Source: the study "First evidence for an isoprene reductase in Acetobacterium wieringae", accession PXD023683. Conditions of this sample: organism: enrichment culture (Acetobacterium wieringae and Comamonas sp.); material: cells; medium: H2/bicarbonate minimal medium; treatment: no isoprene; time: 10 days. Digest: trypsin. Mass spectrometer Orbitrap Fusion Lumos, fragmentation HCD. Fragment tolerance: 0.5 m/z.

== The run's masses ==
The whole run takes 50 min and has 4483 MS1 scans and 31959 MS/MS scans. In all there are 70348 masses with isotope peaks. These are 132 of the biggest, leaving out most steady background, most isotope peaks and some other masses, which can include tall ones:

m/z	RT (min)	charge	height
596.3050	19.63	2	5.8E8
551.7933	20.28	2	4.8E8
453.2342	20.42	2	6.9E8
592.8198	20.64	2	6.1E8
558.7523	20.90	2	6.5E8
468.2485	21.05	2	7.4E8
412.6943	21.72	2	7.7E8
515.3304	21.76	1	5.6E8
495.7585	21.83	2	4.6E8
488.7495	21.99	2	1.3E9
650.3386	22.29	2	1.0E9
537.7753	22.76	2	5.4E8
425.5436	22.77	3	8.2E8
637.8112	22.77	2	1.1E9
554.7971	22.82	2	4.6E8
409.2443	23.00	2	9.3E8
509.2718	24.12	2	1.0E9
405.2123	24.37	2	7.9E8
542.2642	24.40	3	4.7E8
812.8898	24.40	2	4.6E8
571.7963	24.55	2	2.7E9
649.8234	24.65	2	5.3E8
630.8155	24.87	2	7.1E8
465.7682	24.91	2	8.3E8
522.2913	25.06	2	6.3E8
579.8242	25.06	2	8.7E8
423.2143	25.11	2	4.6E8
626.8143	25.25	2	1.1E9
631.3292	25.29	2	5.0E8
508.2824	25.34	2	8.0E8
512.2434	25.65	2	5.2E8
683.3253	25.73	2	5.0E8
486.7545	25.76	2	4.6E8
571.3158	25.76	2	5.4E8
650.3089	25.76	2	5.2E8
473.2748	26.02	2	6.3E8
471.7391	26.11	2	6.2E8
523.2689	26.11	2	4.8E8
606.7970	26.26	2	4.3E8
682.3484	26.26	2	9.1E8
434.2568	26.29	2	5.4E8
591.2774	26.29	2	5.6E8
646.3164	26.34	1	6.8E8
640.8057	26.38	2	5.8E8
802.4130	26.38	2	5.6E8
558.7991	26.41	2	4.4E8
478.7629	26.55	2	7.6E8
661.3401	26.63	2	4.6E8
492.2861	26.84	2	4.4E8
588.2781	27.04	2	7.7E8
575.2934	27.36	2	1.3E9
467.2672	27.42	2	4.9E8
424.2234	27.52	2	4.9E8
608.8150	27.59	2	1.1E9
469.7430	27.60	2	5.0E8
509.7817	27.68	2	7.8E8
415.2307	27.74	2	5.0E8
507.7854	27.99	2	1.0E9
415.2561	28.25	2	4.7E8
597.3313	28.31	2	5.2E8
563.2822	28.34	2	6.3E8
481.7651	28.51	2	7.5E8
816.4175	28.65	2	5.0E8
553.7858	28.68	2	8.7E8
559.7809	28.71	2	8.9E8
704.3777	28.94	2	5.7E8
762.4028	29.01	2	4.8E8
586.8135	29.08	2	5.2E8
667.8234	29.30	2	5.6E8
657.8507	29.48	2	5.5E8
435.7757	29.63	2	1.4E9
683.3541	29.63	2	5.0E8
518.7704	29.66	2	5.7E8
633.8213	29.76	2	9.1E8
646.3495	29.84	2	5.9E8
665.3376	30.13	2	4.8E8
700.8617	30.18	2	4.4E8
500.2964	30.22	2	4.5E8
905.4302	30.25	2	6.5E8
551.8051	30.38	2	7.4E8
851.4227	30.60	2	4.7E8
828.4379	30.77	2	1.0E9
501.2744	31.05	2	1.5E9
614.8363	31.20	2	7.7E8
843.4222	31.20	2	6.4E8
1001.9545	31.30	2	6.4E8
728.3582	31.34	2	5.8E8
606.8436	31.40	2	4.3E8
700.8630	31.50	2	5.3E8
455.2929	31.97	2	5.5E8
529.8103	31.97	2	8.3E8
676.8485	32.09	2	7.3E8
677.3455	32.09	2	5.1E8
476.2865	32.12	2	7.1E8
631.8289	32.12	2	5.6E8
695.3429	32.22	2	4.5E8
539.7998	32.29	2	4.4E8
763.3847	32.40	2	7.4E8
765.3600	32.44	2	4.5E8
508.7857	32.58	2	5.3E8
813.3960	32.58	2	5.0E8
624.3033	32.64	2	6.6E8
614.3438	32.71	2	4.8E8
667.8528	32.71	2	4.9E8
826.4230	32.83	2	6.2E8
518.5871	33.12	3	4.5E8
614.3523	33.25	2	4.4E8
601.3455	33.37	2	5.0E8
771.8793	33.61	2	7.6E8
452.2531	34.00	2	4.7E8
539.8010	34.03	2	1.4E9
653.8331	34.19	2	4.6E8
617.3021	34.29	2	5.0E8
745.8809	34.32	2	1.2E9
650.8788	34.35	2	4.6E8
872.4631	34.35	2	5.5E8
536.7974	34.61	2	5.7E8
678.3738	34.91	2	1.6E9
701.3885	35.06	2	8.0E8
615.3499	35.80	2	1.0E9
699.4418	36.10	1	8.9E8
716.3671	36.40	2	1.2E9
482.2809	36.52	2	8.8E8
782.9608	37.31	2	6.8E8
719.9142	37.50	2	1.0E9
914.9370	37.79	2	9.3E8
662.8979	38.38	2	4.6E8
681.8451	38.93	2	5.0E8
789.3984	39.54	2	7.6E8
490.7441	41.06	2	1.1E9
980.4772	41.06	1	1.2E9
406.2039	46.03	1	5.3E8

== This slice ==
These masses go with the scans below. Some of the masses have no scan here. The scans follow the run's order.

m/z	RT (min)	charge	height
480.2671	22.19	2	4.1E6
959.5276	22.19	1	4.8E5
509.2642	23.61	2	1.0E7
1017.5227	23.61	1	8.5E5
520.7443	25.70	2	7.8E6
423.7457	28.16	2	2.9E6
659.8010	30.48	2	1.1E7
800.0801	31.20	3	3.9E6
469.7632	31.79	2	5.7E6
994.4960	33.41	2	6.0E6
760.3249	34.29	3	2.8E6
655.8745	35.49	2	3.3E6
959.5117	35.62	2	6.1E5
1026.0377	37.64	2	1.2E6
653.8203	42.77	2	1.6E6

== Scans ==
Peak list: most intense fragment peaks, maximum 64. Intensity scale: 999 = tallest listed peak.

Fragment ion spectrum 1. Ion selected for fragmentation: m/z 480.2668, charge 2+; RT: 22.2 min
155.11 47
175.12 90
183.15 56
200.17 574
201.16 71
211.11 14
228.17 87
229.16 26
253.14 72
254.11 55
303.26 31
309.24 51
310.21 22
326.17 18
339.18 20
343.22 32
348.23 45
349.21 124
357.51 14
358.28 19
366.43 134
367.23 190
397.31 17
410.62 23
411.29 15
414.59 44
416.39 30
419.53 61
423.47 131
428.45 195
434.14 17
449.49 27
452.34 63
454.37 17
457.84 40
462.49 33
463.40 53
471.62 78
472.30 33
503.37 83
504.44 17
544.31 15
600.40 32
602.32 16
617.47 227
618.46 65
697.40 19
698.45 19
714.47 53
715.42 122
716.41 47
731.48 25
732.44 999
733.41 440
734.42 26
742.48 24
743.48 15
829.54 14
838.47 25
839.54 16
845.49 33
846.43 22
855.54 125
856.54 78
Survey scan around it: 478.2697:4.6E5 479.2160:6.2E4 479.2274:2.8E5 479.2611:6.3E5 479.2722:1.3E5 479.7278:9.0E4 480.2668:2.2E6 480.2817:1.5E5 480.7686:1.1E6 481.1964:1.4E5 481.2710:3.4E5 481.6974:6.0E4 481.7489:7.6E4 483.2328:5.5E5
Assignment: NIDNSIKR [0.99]
Peaks accounted for:
155.11 47 ?
175.12 90 y(1)
183.15 56 ?
200.17 574 a(2)
201.16 71 ?
211.11 14 ?
228.17 87 b(2)
229.16 26 ?
253.14 72 ?
254.11 55 ?
303.26 31 y(2)
309.24 51 y(5)²⁺
310.21 22 ?
326.17 18 ?
339.18 20 ?
343.22 32 b(3)
348.23 45 ?
349.21 124 ?
357.51 14 ?
358.28 19 ?
366.43 134 ?
367.23 190 ?
397.31 17 ?
410.62 23 ?
411.29 15 ?
414.59 44 ?
416.39 30 y(3)
419.53 61 ?
423.47 131 y(7)²⁺
428.45 195 ?
434.14 17 ?
449.49 27 ?
452.34 63 ?
454.37 17 ?
457.84 40 ?
462.49 33 ?
463.40 53 ?
471.62 78 ?
472.30 33 ?
503.37 83 y(4)
504.44 17 y(4) 13C
544.31 15 b(5)
600.40 32 y(5)-NH3
602.32 16 ?
617.47 227 y(5)
618.46 65 y(5) 13C
697.40 19 ?
698.45 19 ?
714.47 53 y(6)-H2O
715.42 122 y(6)-NH3
716.41 47 y(6)-NH3 13C
731.48 25 ?
732.44 999 y(6)
733.41 440 y(6) 13C
734.42 26 ?
742.48 24 ?
743.48 15 ?
829.54 14 ?
838.47 25 ?
839.54 16 ?
845.49 33 y(7)
846.43 22 y(7) 13C
855.54 125 ?
856.54 78 ?

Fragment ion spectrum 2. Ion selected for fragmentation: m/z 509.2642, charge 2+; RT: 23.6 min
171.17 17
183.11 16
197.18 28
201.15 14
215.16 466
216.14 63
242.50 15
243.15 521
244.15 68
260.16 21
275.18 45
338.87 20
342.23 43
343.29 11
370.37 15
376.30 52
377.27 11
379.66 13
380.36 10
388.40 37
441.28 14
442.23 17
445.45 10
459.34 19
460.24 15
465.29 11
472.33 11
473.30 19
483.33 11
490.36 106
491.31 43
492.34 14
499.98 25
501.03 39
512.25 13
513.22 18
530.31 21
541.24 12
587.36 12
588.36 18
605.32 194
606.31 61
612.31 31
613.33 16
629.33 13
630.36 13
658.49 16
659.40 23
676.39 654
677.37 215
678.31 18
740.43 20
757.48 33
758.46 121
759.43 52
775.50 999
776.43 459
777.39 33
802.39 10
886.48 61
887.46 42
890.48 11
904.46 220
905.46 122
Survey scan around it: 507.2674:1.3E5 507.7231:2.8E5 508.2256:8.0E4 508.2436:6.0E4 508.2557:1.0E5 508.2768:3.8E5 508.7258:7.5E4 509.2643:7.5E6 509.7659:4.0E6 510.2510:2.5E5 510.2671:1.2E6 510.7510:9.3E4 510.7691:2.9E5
Assignment: LEVADNTGAK [0.99]
Peaks accounted for:
171.17 17 ?
183.11 16 ?
197.18 28 ?
201.15 14 ?
215.16 466 a(2)
216.14 63 ?
242.50 15 ?
243.15 521 b(2)
244.15 68 ?
260.16 21 ?
275.18 45 y(3)
338.87 20 ?
342.23 43 b(3)
343.29 11 ?
370.37 15 ?
376.30 52 y(4)
377.27 11 y(4) 13C
379.66 13 ?
380.36 10 ?
388.40 37 y(8)²⁺
441.28 14 ?
442.23 17 ?
445.45 10 ?
459.34 19 ?
460.24 15 ?
465.29 11 ?
472.33 11 ?
473.30 19 ?
483.33 11 ?
490.36 106 y(5)
491.31 43 y(5) 13C
492.34 14 ?
499.98 25 ?
501.03 39 ?
512.25 13 ?
513.22 18 ?
530.31 21 ?
541.24 12 ?
587.36 12 ?
588.36 18 ?
605.32 194 y(6)
606.31 61 y(6) 13C
612.31 31 ?
613.33 16 ?
629.33 13 ?
630.36 13 ?
658.49 16 ?
659.40 23 y(7)-NH3
676.39 654 y(7)
677.37 215 y(7) 13C
678.31 18 ?
740.43 20 ?
757.48 33 y(8)-H2O
758.46 121 y(8)-NH3
759.43 52 y(8)-NH3 13C
775.50 999 y(8)
776.43 459 y(8) 13C
777.39 33 ?
802.39 10 ?
886.48 61 y(9)-H2O
887.46 42 ?
890.48 11 ?
904.46 220 y(9)
905.46 122 y(9) 13C

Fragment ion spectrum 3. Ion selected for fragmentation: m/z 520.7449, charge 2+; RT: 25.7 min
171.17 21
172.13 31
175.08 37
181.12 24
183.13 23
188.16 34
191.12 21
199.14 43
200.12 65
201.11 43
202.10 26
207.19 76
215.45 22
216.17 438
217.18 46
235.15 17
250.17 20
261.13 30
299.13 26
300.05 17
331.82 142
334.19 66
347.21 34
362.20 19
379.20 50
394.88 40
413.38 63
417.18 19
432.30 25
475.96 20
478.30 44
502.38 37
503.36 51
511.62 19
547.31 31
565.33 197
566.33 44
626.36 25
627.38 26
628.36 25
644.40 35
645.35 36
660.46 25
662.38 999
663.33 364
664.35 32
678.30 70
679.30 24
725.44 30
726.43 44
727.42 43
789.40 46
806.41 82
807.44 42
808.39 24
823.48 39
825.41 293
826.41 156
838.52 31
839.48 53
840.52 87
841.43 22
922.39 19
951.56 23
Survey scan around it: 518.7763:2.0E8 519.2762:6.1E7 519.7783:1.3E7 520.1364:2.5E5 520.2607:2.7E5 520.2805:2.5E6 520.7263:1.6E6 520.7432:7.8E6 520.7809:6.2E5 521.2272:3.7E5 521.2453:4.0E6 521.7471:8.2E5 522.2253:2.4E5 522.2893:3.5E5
Assignment: TNYPSMTAR [0.99]
Peaks accounted for:
171.17 21 ?
172.13 31 ?
175.08 37 y(1)
181.12 24 ?
183.13 23 ?
188.16 34 a(2)
191.12 21 ?
199.14 43 b(2)-NH3
200.12 65 ?
201.11 43 ?
202.10 26 ?
207.19 76 ?
215.45 22 ?
216.17 438 b(2)
217.18 46 ?
235.15 17 ?
250.17 20 ?
261.13 30 ?
299.13 26 ?
300.05 17 ?
331.82 142 y(6)²⁺
334.19 66 ?
347.21 34 y(3)
362.20 19 b(3)-NH3
379.20 50 b(3)
394.88 40 ?
413.38 63 ?
417.18 19 ?
432.30 25 ?
475.96 20 ?
478.30 44 y(4)
502.38 37 ?
503.36 51 ?
511.62 19 ?
547.31 31 y(5)-H2O
565.33 197 y(5)
566.33 44 y(5) 13C
626.36 25 ?
627.38 26 ?
628.36 25 ?
644.40 35 y(6)-H2O
645.35 36 y(6)-NH3
660.46 25 ?
662.38 999 y(6)
663.33 364 y(6) 13C
664.35 32 ?
678.30 70 ?
679.30 24 ?
725.44 30 ?
726.43 44 ?
727.42 43 ?
789.40 46 ?
806.41 82 ?
807.44 42 ?
808.39 24 ?
823.48 39 ?
825.41 293 y(7)
826.41 156 y(7) 13C
838.52 31 ?
839.48 53 ?
840.52 87 ?
841.43 22 ?
922.39 19 ?
951.56 23 ?

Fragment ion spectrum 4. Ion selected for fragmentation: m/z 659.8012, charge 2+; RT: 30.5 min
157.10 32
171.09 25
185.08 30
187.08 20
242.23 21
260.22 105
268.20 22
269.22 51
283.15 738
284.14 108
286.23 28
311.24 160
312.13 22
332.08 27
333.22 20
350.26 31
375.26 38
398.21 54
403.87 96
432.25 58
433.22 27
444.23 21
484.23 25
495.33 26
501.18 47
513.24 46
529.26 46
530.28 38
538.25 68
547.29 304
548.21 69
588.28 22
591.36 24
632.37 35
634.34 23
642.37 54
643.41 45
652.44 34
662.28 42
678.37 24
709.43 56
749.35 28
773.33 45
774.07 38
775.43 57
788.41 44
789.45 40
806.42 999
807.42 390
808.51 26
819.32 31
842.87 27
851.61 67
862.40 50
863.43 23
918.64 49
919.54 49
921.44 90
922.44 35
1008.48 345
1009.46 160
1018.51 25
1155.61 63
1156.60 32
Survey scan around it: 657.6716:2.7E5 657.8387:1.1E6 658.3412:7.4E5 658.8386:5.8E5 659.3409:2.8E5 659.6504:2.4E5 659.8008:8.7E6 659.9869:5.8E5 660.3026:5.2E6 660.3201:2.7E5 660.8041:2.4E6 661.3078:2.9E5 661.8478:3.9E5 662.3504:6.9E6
Assignment: YFSDPGNYDIK [0.99]
Peaks accounted for:
157.10 32 ?
171.09 25 ?
185.08 30 ?
187.08 20 ?
242.23 21 y(2)-H2O
260.22 105 y(2)
268.20 22 ?
269.22 51 ?
283.15 738 a(2)
284.14 108 ?
286.23 28 ?
311.24 160 b(2)
312.13 22 ?
332.08 27 ?
333.22 20 ?
350.26 31 ?
375.26 38 y(3)
398.21 54 b(3)
403.87 96 y(7)²⁺
432.25 58 ?
433.22 27 ?
444.23 21 ?
484.23 25 ?
495.33 26 b(4)-H2O
501.18 47 ?
513.24 46 b(4)
529.26 46 ?
530.28 38 ?
538.25 68 y(4)
547.29 304 ?
548.21 69 ?
588.28 22 ?
591.36 24 ?
632.37 35 ?
634.34 23 y(5)-H2O
642.37 54 ?
643.41 45 ?
652.44 34 y(5)
662.28 42 ?
678.37 24 ?
709.43 56 y(6)
749.35 28 ?
773.33 45 ?
774.07 38 ?
775.43 57 ?
788.41 44 y(7)-H2O
789.45 40 ?
806.42 999 y(7)
807.42 390 y(7) 13C
808.51 26 ?
819.32 31 ?
842.87 27 ?
851.61 67 ?
862.40 50 ?
863.43 23 ?
918.64 49 ?
919.54 49 ?
921.44 90 y(8)
922.44 35 y(8) 13C
1008.48 345 y(9)
1009.46 160 y(9) 13C
1018.51 25 ?
1155.61 63 ?
1156.60 32 ?

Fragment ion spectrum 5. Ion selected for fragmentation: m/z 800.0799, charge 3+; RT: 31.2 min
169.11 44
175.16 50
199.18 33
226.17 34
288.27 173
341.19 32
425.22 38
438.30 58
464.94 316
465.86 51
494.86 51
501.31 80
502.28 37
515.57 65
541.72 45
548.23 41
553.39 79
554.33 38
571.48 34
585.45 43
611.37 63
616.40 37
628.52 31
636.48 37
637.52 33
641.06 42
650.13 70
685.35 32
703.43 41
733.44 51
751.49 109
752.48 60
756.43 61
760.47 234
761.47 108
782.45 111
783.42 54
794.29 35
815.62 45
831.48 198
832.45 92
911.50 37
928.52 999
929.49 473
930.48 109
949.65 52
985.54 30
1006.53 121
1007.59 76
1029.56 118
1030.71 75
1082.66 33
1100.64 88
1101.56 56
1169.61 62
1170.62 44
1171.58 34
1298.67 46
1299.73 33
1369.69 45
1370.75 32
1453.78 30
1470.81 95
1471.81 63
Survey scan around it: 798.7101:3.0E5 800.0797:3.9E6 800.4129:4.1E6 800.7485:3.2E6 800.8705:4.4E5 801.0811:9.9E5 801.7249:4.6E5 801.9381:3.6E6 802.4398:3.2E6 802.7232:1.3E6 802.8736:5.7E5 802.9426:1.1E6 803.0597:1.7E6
Assignment: KPVIDPTPTGYEATPAGSDNVLR [0.99]
Peaks accounted for:
169.11 44 ?
175.16 50 y(1)
199.18 33 ?
226.17 34 b(2)
288.27 173 y(2)
341.19 32 ?
425.22 38 ?
438.30 58 b(4)
464.94 316 y(9)²⁺
465.86 51 ?
494.86 51 ?
501.31 80 y(4)
502.28 37 ?
515.57 65 ?
541.72 45 ?
548.23 41 ?
553.39 79 b(5)
554.33 38 b(5) 13C
571.48 34 ?
585.45 43 b(11)²⁺
611.37 63 ?
616.40 37 y(5)
628.52 31 ?
636.48 37 ?
637.52 33 ?
641.06 42 ?
650.13 70 b(12)²⁺
685.35 32 ?
703.43 41 y(6)
733.44 51 b(7)-H2O
751.49 109 b(7)
752.48 60 b(7) 13C
756.43 61 ?
760.47 234 y(7)
761.47 108 y(7) 13C
782.45 111 ?
783.42 54 ?
794.29 35 ?
815.62 45 ?
831.48 198 y(8)
832.45 92 y(8) 13C
911.50 37 y(9)-NH3
928.52 999 y(9)
929.49 473 y(9) 13C
930.48 109 ?
949.65 52 ?
985.54 30 ?
1006.53 121 b(10) or b(20)²⁺
1007.59 76 ?
1029.56 118 y(10)
1030.71 75 y(10) 13C
1082.66 33 ?
1100.64 88 y(11)
1101.56 56 y(11) 13C
1169.61 62 b(11)
1170.62 44 b(11) 13C
1171.58 34 ?
1298.67 46 b(12)
1299.73 33 b(12) 13C
1369.69 45 b(13)
1370.75 32 b(13) 13C
1453.78 30 b(14)-NH3
1470.81 95 b(14)
1471.81 63 b(14) 13C

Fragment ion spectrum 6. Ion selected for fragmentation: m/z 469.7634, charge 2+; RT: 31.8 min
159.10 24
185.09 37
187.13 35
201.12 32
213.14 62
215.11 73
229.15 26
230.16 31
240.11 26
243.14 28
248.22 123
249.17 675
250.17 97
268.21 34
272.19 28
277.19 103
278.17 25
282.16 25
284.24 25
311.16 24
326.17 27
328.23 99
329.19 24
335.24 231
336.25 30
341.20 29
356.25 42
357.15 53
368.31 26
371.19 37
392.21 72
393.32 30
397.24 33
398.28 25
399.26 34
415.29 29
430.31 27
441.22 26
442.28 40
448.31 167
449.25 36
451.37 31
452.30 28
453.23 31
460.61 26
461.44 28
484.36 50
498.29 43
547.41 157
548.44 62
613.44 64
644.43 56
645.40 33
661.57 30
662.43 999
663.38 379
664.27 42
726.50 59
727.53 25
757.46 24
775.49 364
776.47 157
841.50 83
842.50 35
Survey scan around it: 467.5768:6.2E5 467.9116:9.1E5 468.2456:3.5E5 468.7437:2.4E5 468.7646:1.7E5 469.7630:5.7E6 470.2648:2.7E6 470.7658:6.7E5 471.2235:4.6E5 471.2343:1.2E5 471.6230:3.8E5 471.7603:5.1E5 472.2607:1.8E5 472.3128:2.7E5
Assignment: YLDVLSTK [0.99]
Peaks accounted for:
159.10 24 ?
185.09 37 ?
187.13 35 ?
201.12 32 ?
213.14 62 ?
215.11 73 ?
229.15 26 ?
230.16 31 y(2)-H2O
240.11 26 ?
243.14 28 ?
248.22 123 y(2)
249.17 675 a(2)
250.17 97 ?
268.21 34 ?
272.19 28 ?
277.19 103 b(2)
278.17 25 ?
282.16 25 ?
284.24 25 ?
311.16 24 ?
326.17 27 ?
328.23 99 ?
329.19 24 ?
335.24 231 y(3)
336.25 30 ?
341.20 29 ?
356.25 42 ?
357.15 53 ?
368.31 26 ?
371.19 37 ?
392.21 72 b(3)
393.32 30 ?
397.24 33 ?
398.28 25 ?
399.26 34 ?
415.29 29 ?
430.31 27 y(4)-H2O
441.22 26 ?
442.28 40 ?
448.31 167 y(4)
449.25 36 y(4) 13C
451.37 31 ?
452.30 28 ?
453.23 31 ?
460.61 26 ?
461.44 28 ?
484.36 50 ?
498.29 43 ?
547.41 157 y(5)
548.44 62 y(5) 13C
613.44 64 ?
644.43 56 y(6)-H2O
645.40 33 ?
661.57 30 ?
662.43 999 y(6)
663.38 379 y(6) 13C
664.27 42 ?
726.50 59 ?
727.53 25 ?
757.46 24 y(7)-H2O
775.49 364 y(7)
776.47 157 y(7) 13C
841.50 83 ?
842.50 35 ?

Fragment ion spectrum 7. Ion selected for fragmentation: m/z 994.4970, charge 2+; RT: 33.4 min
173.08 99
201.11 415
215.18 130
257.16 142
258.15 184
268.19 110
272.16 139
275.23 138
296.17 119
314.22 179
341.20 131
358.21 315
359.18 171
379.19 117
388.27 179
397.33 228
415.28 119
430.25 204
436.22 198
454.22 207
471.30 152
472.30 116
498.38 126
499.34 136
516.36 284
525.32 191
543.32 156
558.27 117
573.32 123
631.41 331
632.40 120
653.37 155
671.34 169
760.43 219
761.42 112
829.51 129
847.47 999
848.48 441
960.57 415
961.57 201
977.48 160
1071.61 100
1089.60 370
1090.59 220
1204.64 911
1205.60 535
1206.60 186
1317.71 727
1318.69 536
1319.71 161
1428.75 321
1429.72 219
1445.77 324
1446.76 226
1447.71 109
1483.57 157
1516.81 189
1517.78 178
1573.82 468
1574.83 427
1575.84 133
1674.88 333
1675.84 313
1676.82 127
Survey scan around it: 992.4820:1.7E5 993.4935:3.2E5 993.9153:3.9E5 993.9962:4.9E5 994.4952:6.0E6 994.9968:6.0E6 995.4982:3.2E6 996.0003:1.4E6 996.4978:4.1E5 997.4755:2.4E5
Assignment: EAITGAQLDEISEDQLQK [0.99]
Peaks accounted for:
173.08 99 a(2)
201.11 415 b(2)
215.18 130 ?
257.16 142 y(2)-H2O
258.15 184 y(2)-NH3
268.19 110 ?
272.16 139 ?
275.23 138 y(2)
296.17 119 b(3)-H2O
314.22 179 b(3)
341.20 131 ?
358.21 315 ?
359.18 171 ?
379.19 117 ?
388.27 179 y(3)
397.33 228 b(4)-H2O
415.28 119 b(4)
430.25 204 ?
436.22 198 ?
454.22 207 b(5)-H2O
471.30 152 ?
472.30 116 b(5)
498.38 126 y(4)-H2O
499.34 136 y(4)-NH3
516.36 284 y(4)
525.32 191 b(6)-H2O
543.32 156 b(6)
558.27 117 ?
573.32 123 ?
631.41 331 y(5)
632.40 120 y(5) 13C
653.37 155 b(7)-H2O
671.34 169 b(7)
760.43 219 y(6)
761.42 112 y(6) 13C
829.51 129 y(7)-H2O
847.47 999 y(7)
848.48 441 y(7) 13C
960.57 415 y(8)
961.57 201 y(8) 13C
977.48 160 ?
1071.61 100 y(9)-H2O
1089.60 370 y(9)
1090.59 220 y(9) 13C
1204.64 911 y(10)
1205.60 535 y(10) 13C
1206.60 186 ?
1317.71 727 y(11)
1318.69 536 y(11) 13C
1319.71 161 ?
1428.75 321 y(12)-NH3
1429.72 219 y(12)-NH3 13C
1445.77 324 y(12)
1446.76 226 y(12) 13C
1447.71 109 ?
1483.57 157 ?
1516.81 189 y(13)
1517.78 178 y(13) 13C
1573.82 468 y(14)
1574.83 427 y(14) 13C
1575.84 133 ?
1674.88 333 y(15)
1675.84 313 y(15) 13C
1676.82 127 ?

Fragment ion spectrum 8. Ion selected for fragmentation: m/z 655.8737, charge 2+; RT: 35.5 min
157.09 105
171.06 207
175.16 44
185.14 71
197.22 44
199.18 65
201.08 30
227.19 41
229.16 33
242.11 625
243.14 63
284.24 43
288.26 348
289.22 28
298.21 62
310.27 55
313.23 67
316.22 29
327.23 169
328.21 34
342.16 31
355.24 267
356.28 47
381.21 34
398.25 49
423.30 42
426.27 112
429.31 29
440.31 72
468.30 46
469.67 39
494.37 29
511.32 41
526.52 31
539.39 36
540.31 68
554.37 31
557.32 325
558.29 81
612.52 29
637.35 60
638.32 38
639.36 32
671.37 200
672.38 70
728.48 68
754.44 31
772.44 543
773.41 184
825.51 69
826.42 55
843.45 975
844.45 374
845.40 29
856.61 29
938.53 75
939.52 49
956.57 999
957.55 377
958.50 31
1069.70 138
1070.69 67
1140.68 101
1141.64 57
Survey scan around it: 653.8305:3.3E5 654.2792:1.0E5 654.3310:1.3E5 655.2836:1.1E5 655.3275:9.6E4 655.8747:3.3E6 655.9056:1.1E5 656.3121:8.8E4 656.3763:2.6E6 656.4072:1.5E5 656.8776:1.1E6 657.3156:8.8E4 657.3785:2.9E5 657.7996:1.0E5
Assignment: GIAILATNPGDLR [0.99]
Peaks accounted for:
157.09 105 y(1)-H2O
171.06 207 b(2)
175.16 44 y(1)
185.14 71 ?
197.22 44 ?
199.18 65 ?
201.08 30 ?
227.19 41 ?
229.16 33 ?
242.11 625 b(3)
243.14 63 ?
284.24 43 ?
288.26 348 y(2)
289.22 28 ?
298.21 62 ?
310.27 55 ?
313.23 67 ?
316.22 29 ?
327.23 169 a(4)
328.21 34 ?
342.16 31 ?
355.24 267 b(4)
356.28 47 b(4) 13C
381.21 34 ?
398.25 49 ?
423.30 42 ?
426.27 112 ?
429.31 29 ?
440.31 72 a(5)
468.30 46 b(5)
469.67 39 ?
494.37 29 ?
511.32 41 ?
526.52 31 ?
539.39 36 b(6)
540.31 68 y(5)-NH3
554.37 31 ?
557.32 325 y(5)
558.29 81 y(5) 13C
612.52 29 ?
637.35 60 ?
638.32 38 ?
639.36 32 ?
671.37 200 y(6)
672.38 70 y(6) 13C
728.48 68 ?
754.44 31 ?
772.44 543 y(7)
773.41 184 y(7) 13C
825.51 69 y(8)-H2O
826.42 55 ?
843.45 975 y(8)
844.45 374 y(8) 13C
845.40 29 ?
856.61 29 ?
938.53 75 y(9)-H2O
939.52 49 ?
956.57 999 y(9)
957.55 377 y(9) 13C
958.50 31 ?
1069.70 138 y(10)
1070.69 67 y(10) 13C
1140.68 101 y(11)
1141.64 57 y(11) 13C

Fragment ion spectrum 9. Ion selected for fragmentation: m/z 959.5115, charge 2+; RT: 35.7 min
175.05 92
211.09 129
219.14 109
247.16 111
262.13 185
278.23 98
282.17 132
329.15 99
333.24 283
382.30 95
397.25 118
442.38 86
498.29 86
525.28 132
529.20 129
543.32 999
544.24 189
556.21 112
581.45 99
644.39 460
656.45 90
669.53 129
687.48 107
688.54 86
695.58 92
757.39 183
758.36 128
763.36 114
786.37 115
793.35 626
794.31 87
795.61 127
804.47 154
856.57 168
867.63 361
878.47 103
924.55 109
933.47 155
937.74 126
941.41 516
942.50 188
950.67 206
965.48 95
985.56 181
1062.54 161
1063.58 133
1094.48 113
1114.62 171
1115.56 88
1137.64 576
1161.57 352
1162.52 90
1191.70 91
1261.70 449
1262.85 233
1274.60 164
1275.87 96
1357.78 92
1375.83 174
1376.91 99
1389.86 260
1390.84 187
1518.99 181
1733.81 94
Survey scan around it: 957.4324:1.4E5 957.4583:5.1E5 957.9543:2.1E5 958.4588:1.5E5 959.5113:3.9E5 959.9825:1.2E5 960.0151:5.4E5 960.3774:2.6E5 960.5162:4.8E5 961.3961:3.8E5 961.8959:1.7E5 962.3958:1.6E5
Assignment: ALGSAEKFEEVITPLADK [0.99]
Peaks accounted for:
175.05 92 ?
211.09 129 ?
219.14 109 ?
247.16 111 ?
262.13 185 y(2)
278.23 98 ?
282.17 132 ?
329.15 99 b(4)
333.24 283 y(3)
382.30 95 b(5)-H2O
397.25 118 ?
442.38 86 ?
498.29 86 ?
525.28 132 y(5)-H2O
529.20 129 b(6)
543.32 999 y(5)
544.24 189 y(5) 13C
556.21 112 ?
581.45 99 b(11)²⁺
644.39 460 y(6)
656.45 90 ?
669.53 129 ?
687.48 107 ?
688.54 86 ?
695.58 92 y(12)²⁺
757.39 183 y(7)
758.36 128 ?
763.36 114 ?
786.37 115 b(8)-H2O
793.35 626 b(15)²⁺
794.31 87 ?
795.61 127 y(14)²⁺
804.47 154 b(8)
856.57 168 y(8)
867.63 361 y(16)²⁺
878.47 103 ?
924.55 109 ?
933.47 155 b(9)
937.74 126 ?
941.41 516 ?
942.50 188 ?
950.67 206 p-H2O²⁺
965.48 95 ?
985.56 181 y(9)
1062.54 161 b(10)
1063.58 133 b(10) 13C
1094.48 113 ?
1114.62 171 y(10)
1115.56 88 y(10) 13C
1137.64 576 ?
1161.57 352 b(11)
1162.52 90 b(11) 13C
1191.70 91 ?
1261.70 449 y(11)
1262.85 233 y(11) 13C
1274.60 164 b(12)
1275.87 96 ?
1357.78 92 b(13)-H2O
1375.83 174 b(13)
1376.91 99 b(13) 13C
1389.86 260 y(12)
1390.84 187 y(12) 13C
1518.99 181 ?
1733.81 94 y(16)

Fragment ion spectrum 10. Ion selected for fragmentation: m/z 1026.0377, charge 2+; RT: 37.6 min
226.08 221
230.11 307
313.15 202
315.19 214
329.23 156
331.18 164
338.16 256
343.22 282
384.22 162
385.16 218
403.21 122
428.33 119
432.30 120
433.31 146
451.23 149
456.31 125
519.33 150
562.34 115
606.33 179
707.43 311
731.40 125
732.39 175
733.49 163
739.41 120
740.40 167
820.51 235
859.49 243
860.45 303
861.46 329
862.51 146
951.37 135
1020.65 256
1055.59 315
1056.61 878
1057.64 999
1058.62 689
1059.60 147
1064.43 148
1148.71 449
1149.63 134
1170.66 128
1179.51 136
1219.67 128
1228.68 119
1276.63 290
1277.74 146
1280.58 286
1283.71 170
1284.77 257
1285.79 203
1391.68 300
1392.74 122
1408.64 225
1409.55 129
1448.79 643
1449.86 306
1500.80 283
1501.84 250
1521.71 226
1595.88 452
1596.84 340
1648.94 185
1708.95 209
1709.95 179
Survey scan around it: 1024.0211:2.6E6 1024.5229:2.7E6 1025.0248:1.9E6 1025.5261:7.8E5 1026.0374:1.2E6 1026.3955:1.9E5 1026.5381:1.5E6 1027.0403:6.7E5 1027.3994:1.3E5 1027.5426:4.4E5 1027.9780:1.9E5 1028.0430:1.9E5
Assignment: ATAVLFGDGAGATVLTSGDSLK [0.99]
Peaks accounted for:
226.08 221 ?
230.11 307 ?
313.15 202 ?
315.19 214 a(4)
329.23 156 y(3)-H2O
331.18 164 ?
338.16 256 ?
343.22 282 b(4)
384.22 162 ?
385.16 218 ?
403.21 122 ?
428.33 119 a(5)
432.30 120 ?
433.31 146 ?
451.23 149 ?
456.31 125 b(5)
519.33 150 y(5)
562.34 115 ?
606.33 179 y(6)
707.43 311 y(7)
731.40 125 ?
732.39 175 ?
733.49 163 ?
739.41 120 ?
740.40 167 ?
820.51 235 y(8)
859.49 243 ?
860.45 303 ?
861.46 329 ?
862.51 146 ?
951.37 135 ?
1020.65 256 y(10)
1055.59 315 ?
1056.61 878 ?
1057.64 999 ?
1058.62 689 ?
1059.60 147 ?
1064.43 148 ?
1148.71 449 y(12)
1149.63 134 y(12) 13C
1170.66 128 ?
1179.51 136 ?
1219.67 128 y(13)
1228.68 119 ?
1276.63 290 y(14)
1277.74 146 y(14) 13C
1280.58 286 ?
1283.71 170 ?
1284.77 257 ?
1285.79 203 ?
1391.68 300 y(15)
1392.74 122 y(15) 13C
1408.64 225 ?
1409.55 129 ?
1448.79 643 y(16)
1449.86 306 y(16) 13C
1500.80 283 ?
1501.84 250 ?
1521.71 226 ?
1595.88 452 y(17)
1596.84 340 y(17) 13C
1648.94 185 ?
1708.95 209 y(18)
1709.95 179 y(18) 13C

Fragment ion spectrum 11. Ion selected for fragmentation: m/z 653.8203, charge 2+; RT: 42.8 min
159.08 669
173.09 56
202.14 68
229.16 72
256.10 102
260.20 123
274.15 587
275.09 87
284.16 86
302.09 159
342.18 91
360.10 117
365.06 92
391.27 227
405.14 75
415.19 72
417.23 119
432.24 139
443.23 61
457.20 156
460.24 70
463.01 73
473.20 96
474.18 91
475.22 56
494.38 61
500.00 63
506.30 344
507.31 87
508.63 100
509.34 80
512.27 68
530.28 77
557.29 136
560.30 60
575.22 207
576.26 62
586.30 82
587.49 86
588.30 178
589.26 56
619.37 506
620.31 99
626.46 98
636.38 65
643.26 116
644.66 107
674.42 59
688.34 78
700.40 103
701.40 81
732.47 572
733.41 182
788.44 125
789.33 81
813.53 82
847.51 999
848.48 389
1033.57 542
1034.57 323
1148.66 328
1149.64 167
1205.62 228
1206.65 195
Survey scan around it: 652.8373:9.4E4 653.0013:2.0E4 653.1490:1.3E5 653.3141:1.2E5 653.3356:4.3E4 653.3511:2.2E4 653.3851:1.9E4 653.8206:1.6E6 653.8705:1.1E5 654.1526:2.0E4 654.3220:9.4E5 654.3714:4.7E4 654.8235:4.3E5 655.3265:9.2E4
Assignment: TGDWDLLDMIK [0.99]
Peaks accounted for:
159.08 669 ?
173.09 56 ?
202.14 68 ?
229.16 72 ?
256.10 102 b(3)-H2O
260.20 123 y(2)
274.15 587 b(3)
275.09 87 ?
284.16 86 ?
302.09 159 ?
342.18 91 ?
360.10 117 ?
365.06 92 ?
391.27 227 y(3)
405.14 75 ?
415.19 72 ?
417.23 119 ?
432.24 139 a(4)
443.23 61 b(4)-NH3
457.20 156 ?
460.24 70 b(4)
463.01 73 ?
473.20 96 ?
474.18 91 ?
475.22 56 ?
494.38 61 ?
500.00 63 ?
506.30 344 y(4)
507.31 87 y(4) 13C
508.63 100 ?
509.34 80 ?
512.27 68 ?
530.28 77 ?
557.29 136 b(5)-H2O
560.30 60 ?
575.22 207 b(5)
576.26 62 b(5) 13C
586.30 82 ?
587.49 86 ?
588.30 178 ?
589.26 56 ?
619.37 506 y(5)
620.31 99 y(5) 13C
626.46 98 ?
636.38 65 ?
643.26 116 ?
644.66 107 p-H2O²⁺
674.42 59 ?
688.34 78 b(6)
700.40 103 ?
701.40 81 ?
732.47 572 y(6)
733.41 182 y(6) 13C
788.44 125 ?
789.33 81 ?
813.53 82 ?
847.51 999 y(7)
848.48 389 y(7) 13C
1033.57 542 y(8)
1034.57 323 y(8) 13C
1148.66 328 y(9)
1149.64 167 y(9) 13C
1205.62 228 y(10)
1206.65 195 y(10) 13C

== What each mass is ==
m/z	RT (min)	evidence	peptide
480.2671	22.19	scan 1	NIDNSIKR
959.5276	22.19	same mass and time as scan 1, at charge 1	NIDNSIKR
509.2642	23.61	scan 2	LEVADNTGAK
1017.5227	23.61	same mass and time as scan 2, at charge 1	LEVADNTGAK
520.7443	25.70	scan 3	TNYPSMTAR
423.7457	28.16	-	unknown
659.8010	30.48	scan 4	YFSDPGNYDIK
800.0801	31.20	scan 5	KPVIDPTPTGYEATPAGSDNVLR
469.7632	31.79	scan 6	YLDVLSTK
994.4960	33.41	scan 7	EAITGAQLDEISEDQLQK
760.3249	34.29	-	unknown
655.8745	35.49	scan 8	GIAILATNPGDLR
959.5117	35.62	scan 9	ALGSAEKFEEVITPLADK
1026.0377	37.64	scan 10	ATAVLFGDGAGATVLTSGDSLK
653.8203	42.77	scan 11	TGDWDLLDMIK